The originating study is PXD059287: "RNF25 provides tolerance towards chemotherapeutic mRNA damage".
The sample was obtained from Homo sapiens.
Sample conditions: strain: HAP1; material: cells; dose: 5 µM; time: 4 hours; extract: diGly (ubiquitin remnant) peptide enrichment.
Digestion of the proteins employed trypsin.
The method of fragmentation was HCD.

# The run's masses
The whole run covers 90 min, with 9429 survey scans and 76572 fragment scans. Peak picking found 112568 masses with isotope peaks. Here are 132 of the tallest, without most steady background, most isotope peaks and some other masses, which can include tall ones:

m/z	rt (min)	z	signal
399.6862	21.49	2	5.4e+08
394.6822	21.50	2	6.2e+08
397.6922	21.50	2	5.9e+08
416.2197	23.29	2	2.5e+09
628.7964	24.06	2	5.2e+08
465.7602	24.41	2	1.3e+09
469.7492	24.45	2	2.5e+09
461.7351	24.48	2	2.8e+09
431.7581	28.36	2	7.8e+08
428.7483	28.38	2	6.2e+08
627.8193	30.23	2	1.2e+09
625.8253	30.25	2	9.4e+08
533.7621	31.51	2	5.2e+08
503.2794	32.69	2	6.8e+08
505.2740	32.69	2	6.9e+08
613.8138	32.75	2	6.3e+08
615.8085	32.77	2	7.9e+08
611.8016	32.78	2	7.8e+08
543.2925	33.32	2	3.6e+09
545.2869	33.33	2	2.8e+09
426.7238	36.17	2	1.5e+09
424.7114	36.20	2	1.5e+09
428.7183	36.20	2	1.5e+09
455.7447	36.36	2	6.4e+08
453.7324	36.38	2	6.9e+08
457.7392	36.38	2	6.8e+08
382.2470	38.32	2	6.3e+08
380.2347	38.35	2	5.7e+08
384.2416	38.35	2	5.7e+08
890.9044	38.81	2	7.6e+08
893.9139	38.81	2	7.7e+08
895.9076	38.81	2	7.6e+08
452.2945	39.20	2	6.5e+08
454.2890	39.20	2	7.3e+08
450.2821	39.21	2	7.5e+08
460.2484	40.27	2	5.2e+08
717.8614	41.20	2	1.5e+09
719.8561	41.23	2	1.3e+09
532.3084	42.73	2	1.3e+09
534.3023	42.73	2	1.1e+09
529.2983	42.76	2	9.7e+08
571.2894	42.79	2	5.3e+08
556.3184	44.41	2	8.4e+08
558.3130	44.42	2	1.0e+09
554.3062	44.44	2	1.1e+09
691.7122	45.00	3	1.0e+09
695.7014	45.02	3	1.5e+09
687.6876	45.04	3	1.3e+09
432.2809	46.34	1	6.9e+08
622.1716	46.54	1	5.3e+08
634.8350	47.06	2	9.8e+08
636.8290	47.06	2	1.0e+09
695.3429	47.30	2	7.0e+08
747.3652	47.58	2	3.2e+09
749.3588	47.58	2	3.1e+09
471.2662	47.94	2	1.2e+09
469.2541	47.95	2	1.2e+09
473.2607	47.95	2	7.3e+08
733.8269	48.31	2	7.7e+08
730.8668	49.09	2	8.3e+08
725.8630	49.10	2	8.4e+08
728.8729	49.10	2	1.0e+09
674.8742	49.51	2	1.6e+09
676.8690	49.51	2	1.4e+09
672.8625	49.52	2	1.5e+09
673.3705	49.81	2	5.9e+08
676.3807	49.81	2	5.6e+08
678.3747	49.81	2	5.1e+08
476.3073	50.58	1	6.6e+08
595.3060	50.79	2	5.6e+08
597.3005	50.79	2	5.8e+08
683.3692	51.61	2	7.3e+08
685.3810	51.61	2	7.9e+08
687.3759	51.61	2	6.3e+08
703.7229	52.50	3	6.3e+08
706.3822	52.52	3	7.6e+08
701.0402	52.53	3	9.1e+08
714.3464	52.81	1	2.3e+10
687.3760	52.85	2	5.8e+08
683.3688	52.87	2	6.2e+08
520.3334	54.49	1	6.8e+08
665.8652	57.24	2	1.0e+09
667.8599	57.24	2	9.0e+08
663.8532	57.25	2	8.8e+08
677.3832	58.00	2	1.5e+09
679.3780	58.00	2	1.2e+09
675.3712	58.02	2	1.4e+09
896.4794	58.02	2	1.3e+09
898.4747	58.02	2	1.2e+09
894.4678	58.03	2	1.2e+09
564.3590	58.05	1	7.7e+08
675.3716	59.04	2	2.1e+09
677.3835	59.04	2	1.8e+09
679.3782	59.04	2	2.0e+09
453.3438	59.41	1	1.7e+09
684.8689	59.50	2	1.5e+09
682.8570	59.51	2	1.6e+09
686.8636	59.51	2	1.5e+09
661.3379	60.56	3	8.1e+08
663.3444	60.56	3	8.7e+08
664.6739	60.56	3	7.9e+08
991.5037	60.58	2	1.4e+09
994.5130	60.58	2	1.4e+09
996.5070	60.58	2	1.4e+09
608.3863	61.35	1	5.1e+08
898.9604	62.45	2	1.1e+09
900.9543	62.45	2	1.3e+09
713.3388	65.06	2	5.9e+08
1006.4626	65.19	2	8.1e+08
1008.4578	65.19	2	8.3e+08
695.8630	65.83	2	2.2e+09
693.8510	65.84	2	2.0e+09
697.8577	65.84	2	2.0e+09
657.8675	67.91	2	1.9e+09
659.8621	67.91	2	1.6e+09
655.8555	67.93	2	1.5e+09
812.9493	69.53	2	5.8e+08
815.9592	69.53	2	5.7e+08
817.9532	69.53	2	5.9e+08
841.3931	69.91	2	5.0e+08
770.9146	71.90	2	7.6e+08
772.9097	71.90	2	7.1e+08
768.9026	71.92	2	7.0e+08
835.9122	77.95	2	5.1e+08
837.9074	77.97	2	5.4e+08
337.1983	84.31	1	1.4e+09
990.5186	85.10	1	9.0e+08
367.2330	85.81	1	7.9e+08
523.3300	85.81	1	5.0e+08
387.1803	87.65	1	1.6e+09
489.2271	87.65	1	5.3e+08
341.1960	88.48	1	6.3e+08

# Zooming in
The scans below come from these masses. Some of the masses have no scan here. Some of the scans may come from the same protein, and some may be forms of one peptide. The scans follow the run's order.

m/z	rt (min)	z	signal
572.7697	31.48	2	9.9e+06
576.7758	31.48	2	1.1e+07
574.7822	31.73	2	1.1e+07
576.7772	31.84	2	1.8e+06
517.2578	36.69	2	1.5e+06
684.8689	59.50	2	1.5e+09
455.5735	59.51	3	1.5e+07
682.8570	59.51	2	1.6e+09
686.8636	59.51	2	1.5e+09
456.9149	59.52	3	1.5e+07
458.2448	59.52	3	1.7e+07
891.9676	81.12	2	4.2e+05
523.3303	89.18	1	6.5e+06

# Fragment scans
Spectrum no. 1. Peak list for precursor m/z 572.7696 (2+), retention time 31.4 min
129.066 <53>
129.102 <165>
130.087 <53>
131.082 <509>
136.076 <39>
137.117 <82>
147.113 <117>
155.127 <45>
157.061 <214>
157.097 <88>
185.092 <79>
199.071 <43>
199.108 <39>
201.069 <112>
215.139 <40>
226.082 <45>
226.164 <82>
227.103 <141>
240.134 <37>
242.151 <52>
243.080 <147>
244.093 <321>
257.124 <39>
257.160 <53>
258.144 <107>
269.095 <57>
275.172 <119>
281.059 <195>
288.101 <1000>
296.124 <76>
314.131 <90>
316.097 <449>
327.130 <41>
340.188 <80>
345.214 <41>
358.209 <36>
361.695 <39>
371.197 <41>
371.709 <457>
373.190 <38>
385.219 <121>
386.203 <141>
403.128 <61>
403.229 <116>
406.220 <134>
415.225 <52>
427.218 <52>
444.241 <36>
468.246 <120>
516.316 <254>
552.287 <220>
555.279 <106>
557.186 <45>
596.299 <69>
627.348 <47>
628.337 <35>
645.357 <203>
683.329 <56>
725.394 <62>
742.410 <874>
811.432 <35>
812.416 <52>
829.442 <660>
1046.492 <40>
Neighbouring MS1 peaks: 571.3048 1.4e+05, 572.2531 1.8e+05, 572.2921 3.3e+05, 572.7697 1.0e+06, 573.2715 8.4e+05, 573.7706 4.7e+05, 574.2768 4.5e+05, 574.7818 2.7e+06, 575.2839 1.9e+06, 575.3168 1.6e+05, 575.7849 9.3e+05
Suggested sequence: SC[+125.0477]SPELQQK (90%)
Protein: Carbonyl reductase [NADPH] 1 (CBR1, P16152)
Ion assignments: 129.102 (y1-H2O), 130.087 (y1-NH3), 147.113 (y1), 157.097 (internal SP-CO), 185.092 (internal SP), 199.108 (internal PE-CO), 227.103 (internal PE), 242.151 (internal LQ), 257.124 (internal QQ), 257.160 (y2-H2O), 258.144 (y2-NH3), 275.172 (y2), 288.101 (a2), 316.097 (b2), 340.188 (internal PEL), 371.709 (y6²⁺), 385.219 (y3-H2O), 386.203 (y3-NH3), 403.128 (b3), 403.229 (y3), 406.220 (y7-H2O²⁺), 415.225 (y7²⁺), 427.218 (internal SPEL), 468.246 (internal PELQ), 516.316 (y4), 627.348 (y5-H2O), 645.357 (y5), 742.410 (y6), 811.432 (y7-H2O), 812.416 (y7-NH3), 829.442 (y7)

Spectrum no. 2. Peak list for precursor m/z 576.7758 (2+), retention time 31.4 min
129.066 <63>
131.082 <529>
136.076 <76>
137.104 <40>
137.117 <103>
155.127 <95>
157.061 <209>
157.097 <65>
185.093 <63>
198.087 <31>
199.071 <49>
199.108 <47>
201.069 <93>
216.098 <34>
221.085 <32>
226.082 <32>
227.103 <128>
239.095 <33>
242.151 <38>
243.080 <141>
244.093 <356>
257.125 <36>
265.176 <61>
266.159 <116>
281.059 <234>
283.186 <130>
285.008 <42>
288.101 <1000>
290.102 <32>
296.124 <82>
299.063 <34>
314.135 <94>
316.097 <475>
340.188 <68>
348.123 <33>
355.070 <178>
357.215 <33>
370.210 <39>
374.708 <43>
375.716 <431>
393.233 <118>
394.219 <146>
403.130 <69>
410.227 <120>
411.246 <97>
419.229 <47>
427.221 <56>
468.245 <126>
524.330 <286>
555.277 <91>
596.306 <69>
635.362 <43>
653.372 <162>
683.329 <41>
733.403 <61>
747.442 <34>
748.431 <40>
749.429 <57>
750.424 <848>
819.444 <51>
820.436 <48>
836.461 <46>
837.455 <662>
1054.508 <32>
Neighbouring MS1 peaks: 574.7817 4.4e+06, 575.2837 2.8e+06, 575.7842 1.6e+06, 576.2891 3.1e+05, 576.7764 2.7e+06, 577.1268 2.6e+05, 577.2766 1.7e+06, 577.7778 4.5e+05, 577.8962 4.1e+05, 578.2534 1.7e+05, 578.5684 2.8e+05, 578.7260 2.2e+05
Against scan 1, this peptide measures about 8.01 Da heavier. The peaks in common include that scan's b2 and b3. Moved by the same mass: scan 1's y1 to 155.127, y2 to 283.186, y3 to 411.246, y4 to 524.330, y5 to 653.372.
Suggested sequence: SC[+125.0477]SPELQQK[+8.0142] (90%)
Protein: Carbonyl reductase [NADPH] 1 (CBR1, P16152)
Ion assignments: 137.117 (y1-H2O), 155.127 (y1), 157.097 (internal SP-CO), 185.093 (internal SP), 199.108 (internal PE-CO), 227.103 (internal PE), 242.151 (internal LQ), 257.125 (internal QQ), 265.176 (y2-H2O), 266.159 (y2-NH3), 283.186 (y2), 288.101 (a2), 296.124 (internal SPE-H2O), 314.135 (internal SPE), 316.097 (b2), 340.188 (internal PEL), 370.210 (internal LQQ), 375.716 (y6²⁺), 393.233 (y3-H2O), 394.219 (y3-NH3), 403.130 (b3), 410.227 (y7-H2O²⁺), 411.246 (y3), 419.229 (y7²⁺), 427.221 (internal SPEL), 468.245 (internal PELQ), 524.330 (y4), 596.306 (internal PELQQ), 635.362 (y5-H2O), 653.372 (y5), 733.403 (y6-NH3), 750.424 (y6), 819.444 (y7-H2O), 820.436 (y7-NH3), 837.455 (y7)

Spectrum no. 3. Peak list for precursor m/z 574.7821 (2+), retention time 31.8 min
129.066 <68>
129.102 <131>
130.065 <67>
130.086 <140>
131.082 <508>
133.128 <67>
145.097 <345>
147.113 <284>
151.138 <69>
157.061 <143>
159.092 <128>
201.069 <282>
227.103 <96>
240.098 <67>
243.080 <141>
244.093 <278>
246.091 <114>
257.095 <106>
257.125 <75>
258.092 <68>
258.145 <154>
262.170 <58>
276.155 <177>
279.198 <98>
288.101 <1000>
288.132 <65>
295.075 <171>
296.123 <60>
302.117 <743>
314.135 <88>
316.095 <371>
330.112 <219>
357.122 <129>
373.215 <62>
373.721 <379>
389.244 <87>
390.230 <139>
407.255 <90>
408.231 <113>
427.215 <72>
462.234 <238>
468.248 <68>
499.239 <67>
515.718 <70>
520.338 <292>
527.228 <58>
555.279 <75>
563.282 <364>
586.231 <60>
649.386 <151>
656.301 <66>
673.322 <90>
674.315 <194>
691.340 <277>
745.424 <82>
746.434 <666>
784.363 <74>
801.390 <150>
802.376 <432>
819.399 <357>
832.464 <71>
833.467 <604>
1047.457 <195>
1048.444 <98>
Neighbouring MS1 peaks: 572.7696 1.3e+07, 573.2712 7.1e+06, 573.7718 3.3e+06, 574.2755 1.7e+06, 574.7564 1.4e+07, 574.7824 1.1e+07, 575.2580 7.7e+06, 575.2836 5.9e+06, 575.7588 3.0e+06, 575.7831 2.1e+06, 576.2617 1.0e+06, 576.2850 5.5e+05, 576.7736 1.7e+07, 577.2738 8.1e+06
Against scan 1, the neutral mass is about 4.03 Da heavier. The peaks in common include that scan's b2. Shifted by that mass: scan 1's y1 to 151.138, y2 to 279.198, y3 to 407.255, y4 to 520.338, y5 to 649.386.
Suggested sequence: SC[+125.0477]SPELQQK[+4.0251] (90%)
Protein: Carbonyl reductase [NADPH] 1 (CBR1, P16152)
Ion assignments: 133.128 (y1-H2O), 151.138 (y1), 262.170 (y2-NH3), 279.198 (y2), 288.101 (a2), 296.123 (internal SPE-H2O), 314.135 (internal SPE), 316.095 (b2), 373.721 (y6²⁺), 389.244 (y3-H2O), 390.230 (y3-NH3), 407.255 (y3), 408.231 (y7-H2O²⁺), 468.248 (internal PELQ), 520.338 (y4), 649.386 (y5), 746.434 (y6), 833.467 (y7)

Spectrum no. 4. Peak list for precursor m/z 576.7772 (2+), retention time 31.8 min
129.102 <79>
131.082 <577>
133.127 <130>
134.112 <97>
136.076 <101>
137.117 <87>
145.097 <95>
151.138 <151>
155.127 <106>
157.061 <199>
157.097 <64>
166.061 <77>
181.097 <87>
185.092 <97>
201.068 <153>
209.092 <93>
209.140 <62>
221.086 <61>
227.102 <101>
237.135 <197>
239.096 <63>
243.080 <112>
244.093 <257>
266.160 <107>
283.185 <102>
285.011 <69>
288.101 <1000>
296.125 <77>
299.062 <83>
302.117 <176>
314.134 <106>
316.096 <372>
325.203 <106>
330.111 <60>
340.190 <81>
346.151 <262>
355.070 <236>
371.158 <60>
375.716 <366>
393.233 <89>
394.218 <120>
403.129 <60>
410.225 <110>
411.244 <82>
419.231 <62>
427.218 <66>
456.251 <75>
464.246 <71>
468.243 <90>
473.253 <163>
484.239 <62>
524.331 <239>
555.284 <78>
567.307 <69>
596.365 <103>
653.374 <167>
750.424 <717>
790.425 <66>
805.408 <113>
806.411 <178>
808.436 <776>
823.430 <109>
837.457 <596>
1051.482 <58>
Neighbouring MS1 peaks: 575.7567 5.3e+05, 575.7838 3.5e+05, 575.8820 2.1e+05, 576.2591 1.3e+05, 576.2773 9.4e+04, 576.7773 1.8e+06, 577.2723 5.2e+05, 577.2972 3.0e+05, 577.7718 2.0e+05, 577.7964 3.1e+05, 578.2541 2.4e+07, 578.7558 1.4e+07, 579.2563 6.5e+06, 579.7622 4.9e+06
The same precursor as scan 2 and at about the same time. Recurring here: that scan's y2, y3, y4, y5, y6, y6²⁺, y7 and y7²⁺.
Suggested sequence: SC[+125.0477]SPELQQK[+8.0142] (90%)
Protein: Carbonyl reductase [NADPH] 1 (CBR1, P16152)
Ion assignments: 137.117 (y1-H2O), 155.127 (y1), 266.160 (y2-NH3), 283.185 (y2), 288.101 (a2), 296.125 (internal SPE-H2O), 314.134 (internal SPE), 316.096 (b2), 375.716 (y6²⁺), 393.233 (y3-H2O), 394.218 (y3-NH3), 403.129 (b3), 410.225 (y7-H2O²⁺), 411.244 (y3), 419.231 (y7²⁺), 427.218 (internal SPEL), 468.243 (internal PELQ), 524.331 (y4), 653.374 (y5), 750.424 (y6), 837.457 (y7)

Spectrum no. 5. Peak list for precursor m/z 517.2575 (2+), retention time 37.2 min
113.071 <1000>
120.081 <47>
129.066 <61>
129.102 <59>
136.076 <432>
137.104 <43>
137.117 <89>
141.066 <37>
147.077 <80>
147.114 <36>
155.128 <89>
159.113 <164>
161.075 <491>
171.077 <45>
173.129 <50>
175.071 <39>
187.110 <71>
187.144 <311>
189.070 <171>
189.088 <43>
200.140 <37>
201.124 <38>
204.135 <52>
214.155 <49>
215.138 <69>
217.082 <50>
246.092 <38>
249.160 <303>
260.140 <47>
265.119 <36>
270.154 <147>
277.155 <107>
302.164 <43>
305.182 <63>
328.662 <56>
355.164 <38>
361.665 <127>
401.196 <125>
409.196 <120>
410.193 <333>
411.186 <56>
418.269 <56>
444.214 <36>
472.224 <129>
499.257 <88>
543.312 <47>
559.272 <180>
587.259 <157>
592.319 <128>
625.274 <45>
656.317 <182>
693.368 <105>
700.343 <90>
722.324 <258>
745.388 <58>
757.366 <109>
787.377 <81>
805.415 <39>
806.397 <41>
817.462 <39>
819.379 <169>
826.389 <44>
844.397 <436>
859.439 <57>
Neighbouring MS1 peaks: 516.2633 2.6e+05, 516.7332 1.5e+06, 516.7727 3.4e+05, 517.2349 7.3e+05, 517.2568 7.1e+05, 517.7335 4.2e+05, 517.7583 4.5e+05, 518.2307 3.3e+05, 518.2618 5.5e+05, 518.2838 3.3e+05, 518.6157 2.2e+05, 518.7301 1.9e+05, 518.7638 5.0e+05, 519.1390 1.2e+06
Suggested sequence: LYTEAWDK(+8) (35%)
Protein: Nebulin (NEB, P20929), if the peptide is right
Ion assignments: 136.076 (imm Y), 137.117 (y1-H2O), 155.128 (y1), 249.160 (a2), 270.154 (y2), 277.155 (b2), 328.662 (y5²⁺), 656.317 (y5), 757.366 (y6)

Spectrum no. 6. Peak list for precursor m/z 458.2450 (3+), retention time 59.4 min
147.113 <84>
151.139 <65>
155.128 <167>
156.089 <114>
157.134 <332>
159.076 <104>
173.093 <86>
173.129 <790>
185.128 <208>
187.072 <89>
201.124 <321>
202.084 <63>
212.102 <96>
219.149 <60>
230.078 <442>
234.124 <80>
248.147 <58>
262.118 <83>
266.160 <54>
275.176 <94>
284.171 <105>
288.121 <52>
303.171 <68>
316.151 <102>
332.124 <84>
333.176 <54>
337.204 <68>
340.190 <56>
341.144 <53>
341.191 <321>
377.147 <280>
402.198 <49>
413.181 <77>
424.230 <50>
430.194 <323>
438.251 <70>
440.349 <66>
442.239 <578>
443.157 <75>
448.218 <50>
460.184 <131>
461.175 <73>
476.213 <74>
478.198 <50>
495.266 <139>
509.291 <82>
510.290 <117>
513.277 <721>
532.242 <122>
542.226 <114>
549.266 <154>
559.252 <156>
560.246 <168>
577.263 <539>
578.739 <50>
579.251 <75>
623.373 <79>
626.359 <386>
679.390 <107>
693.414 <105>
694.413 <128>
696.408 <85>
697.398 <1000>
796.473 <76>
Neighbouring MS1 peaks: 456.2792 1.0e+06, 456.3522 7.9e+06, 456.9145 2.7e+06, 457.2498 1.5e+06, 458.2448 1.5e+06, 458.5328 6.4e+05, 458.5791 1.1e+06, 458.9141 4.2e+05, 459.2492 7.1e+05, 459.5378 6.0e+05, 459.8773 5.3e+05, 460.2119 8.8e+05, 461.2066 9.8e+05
Suggested sequence: TVDNFVALATGEK(+8) (99%)
Protein: Peptidyl-prolyl cis-trans isomerase B (PPIB, P23284)
Ion assignments: 155.128 (y1), 157.134 (internal AL-CO), 159.076 (internal TG), 173.093 (internal AT), 173.129 (a2), 185.128 (internal AL), 187.072 (internal GE), 201.124 (b2), 202.084 (internal DN-CO), 230.078 (internal DN), 234.124 (internal NF-CO), 262.118 (internal NF), 266.160 (y2-H2O), 284.171 (y2), 288.121 (internal TGE), 316.151 (b3), 341.191 (y3), 377.147 (internal DNF), 402.198 (a4), 424.230 (y4-H2O), 430.194 (b4), 442.239 (y4), 476.213 (internal VDNF), 495.266 (y5-H2O), 513.277 (y5), 549.266 (a5), 559.252 (b5-H2O), 577.263 (b5), 626.359 (y6), 679.390 (y7-H2O), 697.398 (y7), 796.473 (y8)

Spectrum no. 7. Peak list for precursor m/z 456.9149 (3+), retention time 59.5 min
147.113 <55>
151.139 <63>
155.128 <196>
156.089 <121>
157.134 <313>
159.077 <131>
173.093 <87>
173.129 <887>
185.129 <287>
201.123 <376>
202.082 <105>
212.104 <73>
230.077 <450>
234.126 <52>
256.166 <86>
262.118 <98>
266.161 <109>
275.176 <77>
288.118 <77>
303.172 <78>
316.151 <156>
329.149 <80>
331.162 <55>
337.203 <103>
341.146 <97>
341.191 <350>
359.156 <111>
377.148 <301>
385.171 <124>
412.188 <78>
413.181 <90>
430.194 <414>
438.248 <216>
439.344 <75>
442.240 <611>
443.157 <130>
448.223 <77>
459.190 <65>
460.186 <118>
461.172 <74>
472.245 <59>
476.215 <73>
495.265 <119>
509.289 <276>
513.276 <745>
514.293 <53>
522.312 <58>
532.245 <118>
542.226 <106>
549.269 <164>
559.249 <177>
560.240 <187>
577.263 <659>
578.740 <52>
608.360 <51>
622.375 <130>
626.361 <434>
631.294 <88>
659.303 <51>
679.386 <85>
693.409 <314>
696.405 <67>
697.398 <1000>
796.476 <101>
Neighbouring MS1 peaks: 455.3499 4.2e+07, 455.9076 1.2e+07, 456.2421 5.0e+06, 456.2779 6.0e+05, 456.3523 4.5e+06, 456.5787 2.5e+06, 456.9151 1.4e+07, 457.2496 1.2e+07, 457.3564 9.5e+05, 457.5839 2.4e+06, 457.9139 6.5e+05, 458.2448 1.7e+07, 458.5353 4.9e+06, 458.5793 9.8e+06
Compared with scan 6, this peptide measures about 3.99 Da lighter. The peaks in common include scan 6's b2, b3, b4 and b5. Moved by the same mass: that scan's y1 to 151.139, y3 to 337.203, y4 to 438.248, y5 to 509.289, y6 to 622.375.
Suggested sequence: TVDNFVALATGEK(+4) (99%)
Protein: Peptidyl-prolyl cis-trans isomerase B (PPIB, P23284)
Ion assignments: 151.139 (y1), 173.129 (a2), 201.123 (b2), 256.166 (internal ALA), 288.118 (internal TGE), 303.172 (y6-NH3²⁺), 316.151 (b3), 329.149 (internal VDN), 337.203 (y3), 359.156 (internal ATGE), 377.148 (internal DNF), 412.188 (b4-H2O), 430.194 (b4), 438.248 (y4), 476.215 (internal VDNF), 509.289 (y5), 549.269 (a5), 559.249 (b5-H2O), 560.240 (b5-NH3), 577.263 (b5), 622.375 (y6), 659.303 (b6-NH3), 693.409 (y7)

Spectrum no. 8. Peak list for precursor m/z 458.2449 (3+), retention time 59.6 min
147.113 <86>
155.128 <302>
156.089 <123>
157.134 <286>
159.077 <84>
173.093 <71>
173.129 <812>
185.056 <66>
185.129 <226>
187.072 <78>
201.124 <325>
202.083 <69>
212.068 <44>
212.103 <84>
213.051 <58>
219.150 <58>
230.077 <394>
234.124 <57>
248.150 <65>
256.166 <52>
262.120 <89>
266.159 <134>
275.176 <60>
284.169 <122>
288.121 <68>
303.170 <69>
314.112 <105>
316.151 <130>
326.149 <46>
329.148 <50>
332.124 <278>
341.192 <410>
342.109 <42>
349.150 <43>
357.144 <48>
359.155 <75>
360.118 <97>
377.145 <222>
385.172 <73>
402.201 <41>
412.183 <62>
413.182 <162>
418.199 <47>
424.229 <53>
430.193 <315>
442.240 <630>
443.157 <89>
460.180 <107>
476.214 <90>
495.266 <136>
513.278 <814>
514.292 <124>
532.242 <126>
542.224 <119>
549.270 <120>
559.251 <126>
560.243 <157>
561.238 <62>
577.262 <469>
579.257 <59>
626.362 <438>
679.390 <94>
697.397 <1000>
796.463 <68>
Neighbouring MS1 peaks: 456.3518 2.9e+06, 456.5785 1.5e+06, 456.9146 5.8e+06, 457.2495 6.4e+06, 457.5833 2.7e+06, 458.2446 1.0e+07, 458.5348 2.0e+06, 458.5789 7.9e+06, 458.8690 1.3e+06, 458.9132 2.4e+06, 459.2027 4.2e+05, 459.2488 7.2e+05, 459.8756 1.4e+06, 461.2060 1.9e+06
Same precursor as scan 6 and at about the same time. Shared peaks include that scan's y1, y2, y3, y4, y5, y6, y7 and y8.
Suggested sequence: TVDNFVALATGEK(+8) (99%)
Protein: Peptidyl-prolyl cis-trans isomerase B (PPIB, P23284)
Ion assignments: 155.128 (y1), 157.134 (internal AL-CO), 159.077 (internal TG), 173.093 (internal AT), 173.129 (a2), 185.129 (internal AL), 187.072 (internal GE), 201.124 (b2), 202.083 (internal DN-CO), 230.077 (internal DN), 234.124 (internal NF-CO), 256.166 (internal ALA), 262.120 (internal NF), 266.159 (y2-H2O), 284.169 (y2), 288.121 (internal TGE), 316.151 (b3), 329.148 (internal VDN), 341.192 (y3), 359.155 (internal ATGE), 377.145 (internal DNF), 402.201 (a4), 412.183 (b4-H2O), 424.229 (y4-H2O), 430.193 (b4), 442.240 (y4), 476.214 (internal VDNF), 495.266 (y5-H2O), 513.278 (y5), 549.270 (a5), 559.251 (b5-H2O), 577.262 (b5), 626.362 (y6), 679.390 (y7-H2O), 697.397 (y7), 796.463 (y8)

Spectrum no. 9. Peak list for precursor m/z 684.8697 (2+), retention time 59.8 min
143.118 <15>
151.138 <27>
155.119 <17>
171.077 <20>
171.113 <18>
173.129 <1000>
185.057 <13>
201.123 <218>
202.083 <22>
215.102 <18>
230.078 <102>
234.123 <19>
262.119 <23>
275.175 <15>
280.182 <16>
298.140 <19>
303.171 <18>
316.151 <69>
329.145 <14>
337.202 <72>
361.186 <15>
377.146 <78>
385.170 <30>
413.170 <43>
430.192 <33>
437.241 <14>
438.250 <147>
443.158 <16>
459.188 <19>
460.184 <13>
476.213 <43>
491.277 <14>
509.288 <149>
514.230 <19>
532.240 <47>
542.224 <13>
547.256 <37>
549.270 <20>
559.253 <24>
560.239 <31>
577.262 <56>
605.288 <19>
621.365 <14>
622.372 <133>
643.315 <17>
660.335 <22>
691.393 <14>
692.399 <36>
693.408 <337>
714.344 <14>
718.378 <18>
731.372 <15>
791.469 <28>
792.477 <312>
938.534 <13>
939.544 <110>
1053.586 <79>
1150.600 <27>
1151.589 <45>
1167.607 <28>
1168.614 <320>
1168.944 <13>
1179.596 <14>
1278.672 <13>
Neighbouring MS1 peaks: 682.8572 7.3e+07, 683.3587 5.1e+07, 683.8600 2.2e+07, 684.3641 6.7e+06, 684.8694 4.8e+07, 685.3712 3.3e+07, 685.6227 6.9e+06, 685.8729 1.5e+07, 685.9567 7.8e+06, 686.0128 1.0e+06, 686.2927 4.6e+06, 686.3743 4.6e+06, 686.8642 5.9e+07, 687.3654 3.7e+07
Same neutral mass as scan 7, in a different charge state and at about the same time. The peaks in common include that scan's b4, b5, y1, y3, y4, y5, y6 and y7.
Suggested sequence: TVDNFVALATGEK(+4) (99%)
Protein: Peptidyl-prolyl cis-trans isomerase B (PPIB, P23284)
Ion assignments: 143.118 (internal VA-CO), 151.138 (y1), 171.113 (internal VA), 173.129 (a2), 201.123 (b2), 202.083 (internal DN-CO), 215.102 (internal VD), 230.078 (internal DN), 234.123 (internal NF-CO), 262.119 (internal NF), 280.182 (y2), 298.140 (b3-H2O), 316.151 (b3), 329.145 (internal VDN), 337.202 (y3), 361.186 (internal NFV), 377.146 (internal DNF), 413.170 (b4-NH3), 430.192 (b4), 438.250 (y4), 476.213 (internal VDNF), 491.277 (y5-H2O), 509.288 (y5), 549.270 (a5), 559.253 (b5-H2O), 560.239 (b5-NH3), 577.262 (b5), 622.372 (y6), 693.408 (y7), 792.477 (y8), 939.544 (y9), 1053.586 (y10), 1150.600 (y11-H2O), 1151.589 (y11-NH3), 1168.614 (y11)

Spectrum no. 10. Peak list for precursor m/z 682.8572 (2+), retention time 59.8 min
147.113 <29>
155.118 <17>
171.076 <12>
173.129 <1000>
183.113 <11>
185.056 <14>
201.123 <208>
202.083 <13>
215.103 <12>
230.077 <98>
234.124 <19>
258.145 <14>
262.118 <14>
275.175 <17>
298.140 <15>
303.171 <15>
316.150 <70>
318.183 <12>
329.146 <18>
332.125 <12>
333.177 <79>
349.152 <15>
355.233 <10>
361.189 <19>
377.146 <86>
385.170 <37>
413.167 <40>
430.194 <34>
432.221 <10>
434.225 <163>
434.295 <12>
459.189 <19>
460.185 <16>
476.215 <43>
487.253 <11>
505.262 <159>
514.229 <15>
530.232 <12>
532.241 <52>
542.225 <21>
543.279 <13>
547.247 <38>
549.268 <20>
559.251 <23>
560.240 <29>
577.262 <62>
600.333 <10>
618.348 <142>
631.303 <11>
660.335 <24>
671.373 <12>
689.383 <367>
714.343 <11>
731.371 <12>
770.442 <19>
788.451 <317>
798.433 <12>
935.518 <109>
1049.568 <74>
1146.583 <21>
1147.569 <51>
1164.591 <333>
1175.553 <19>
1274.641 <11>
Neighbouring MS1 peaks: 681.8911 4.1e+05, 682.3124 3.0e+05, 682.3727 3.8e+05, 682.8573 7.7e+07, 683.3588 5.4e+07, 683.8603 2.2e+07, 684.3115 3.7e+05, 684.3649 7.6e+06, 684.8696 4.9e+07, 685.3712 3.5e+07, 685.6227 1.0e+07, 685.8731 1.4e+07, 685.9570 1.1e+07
Against scan 7, the neutral mass is about 4.02 Da lighter. Recurring here: that scan's b2, b3, b4 and b5. Moved by the same mass: scan 7's y1 to 147.113, y3 to 333.177, y4 to 434.225, y5 to 505.262, y6 to 618.348.
Suggested sequence: TVDNFVALATGEK (99%)
Protein: Peptidyl-prolyl cis-trans isomerase B (PPIB, P23284)
Ion assignments: 147.113 (y1), 173.129 (a2), 183.113 (b2-H2O), 201.123 (b2), 202.083 (internal DN-CO), 215.103 (internal VD), 230.077 (internal DN), 234.124 (internal NF-CO), 258.145 (y2-H2O), 262.118 (internal NF), 298.140 (b3-H2O), 316.150 (b3), 318.183 (internal FVA), 329.146 (internal VDN), 333.177 (y3), 355.233 (internal VALA), 361.189 (internal NFV), 377.146 (internal DNF), 413.167 (b4-NH3), 430.194 (b4), 432.221 (internal NFVA), 434.225 (y4), 476.215 (internal VDNF), 487.253 (y5-H2O), 505.262 (y5), 549.268 (a5), 559.251 (b5-H2O), 560.240 (b5-NH3), 577.262 (b5), 600.333 (y6-H2O), 618.348 (y6), 671.373 (y7-H2O), 689.383 (y7), 770.442 (y8-H2O), 788.451 (y8), 935.518 (y9), 1049.568 (y10), 1146.583 (y11-H2O), 1147.569 (y11-NH3), 1164.591 (y11)

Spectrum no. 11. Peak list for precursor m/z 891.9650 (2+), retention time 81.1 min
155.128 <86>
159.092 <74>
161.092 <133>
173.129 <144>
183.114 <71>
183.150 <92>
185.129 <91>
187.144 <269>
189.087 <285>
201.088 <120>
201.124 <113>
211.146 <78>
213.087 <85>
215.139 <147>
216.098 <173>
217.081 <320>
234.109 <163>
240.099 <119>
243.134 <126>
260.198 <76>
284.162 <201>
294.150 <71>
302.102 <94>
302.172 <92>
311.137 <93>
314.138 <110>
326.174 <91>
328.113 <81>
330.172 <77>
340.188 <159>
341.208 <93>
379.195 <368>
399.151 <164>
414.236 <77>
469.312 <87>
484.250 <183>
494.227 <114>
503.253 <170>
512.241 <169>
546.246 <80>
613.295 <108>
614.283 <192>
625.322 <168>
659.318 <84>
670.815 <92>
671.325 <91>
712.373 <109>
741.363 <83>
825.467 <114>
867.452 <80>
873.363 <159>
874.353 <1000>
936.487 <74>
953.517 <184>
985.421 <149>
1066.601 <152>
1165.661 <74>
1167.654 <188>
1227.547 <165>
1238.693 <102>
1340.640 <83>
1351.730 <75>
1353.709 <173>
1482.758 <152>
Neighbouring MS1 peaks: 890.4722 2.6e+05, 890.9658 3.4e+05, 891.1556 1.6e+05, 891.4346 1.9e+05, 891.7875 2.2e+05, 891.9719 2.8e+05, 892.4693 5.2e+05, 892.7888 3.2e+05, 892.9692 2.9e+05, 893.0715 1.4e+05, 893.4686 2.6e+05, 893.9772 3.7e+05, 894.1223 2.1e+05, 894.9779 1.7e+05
Suggested sequence: ADDPLLK(gg)LLQEAQQS (90%)
Protein: m7GpppX diphosphatase (DCPS, Q96C86)
Ion assignments: 216.098 (y2-H2O), 217.081 (y2-NH3), 234.109 (y2), 302.102 (b3), 399.151 (b4), 494.227 (b5-H2O), 512.241 (b5), 625.322 (b6), 867.452 (b7)

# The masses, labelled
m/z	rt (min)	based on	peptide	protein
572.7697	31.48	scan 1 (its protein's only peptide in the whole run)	SC[+125.0477]SPELQQK	CBR1 (rests on one peptide)
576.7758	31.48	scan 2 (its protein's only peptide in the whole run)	SC[+125.0477]SPELQQK[+8.0142]	CBR1 (rests on one peptide)
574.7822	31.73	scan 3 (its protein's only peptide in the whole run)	SC[+125.0477]SPELQQK[+4.0251]	CBR1 (rests on one peptide)
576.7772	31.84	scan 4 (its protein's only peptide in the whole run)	SC[+125.0477]SPELQQK[+8.0142]	CBR1 (rests on one peptide)
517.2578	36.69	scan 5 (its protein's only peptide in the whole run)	LYTEAWDK(+8) (only a guess)	NEB, if the peptide is right (rests on one peptide)
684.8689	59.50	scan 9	TVDNFVALATGEK(+4)	PPIB
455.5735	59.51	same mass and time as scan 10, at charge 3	TVDNFVALATGEK	PPIB
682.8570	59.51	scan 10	TVDNFVALATGEK	PPIB
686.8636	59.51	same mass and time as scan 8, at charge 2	TVDNFVALATGEK(+8)	PPIB
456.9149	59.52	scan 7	TVDNFVALATGEK(+4)	PPIB
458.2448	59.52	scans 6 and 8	TVDNFVALATGEK(+8)	PPIB
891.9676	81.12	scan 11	ADDPLLK(gg)LLQEAQQS	DCPS
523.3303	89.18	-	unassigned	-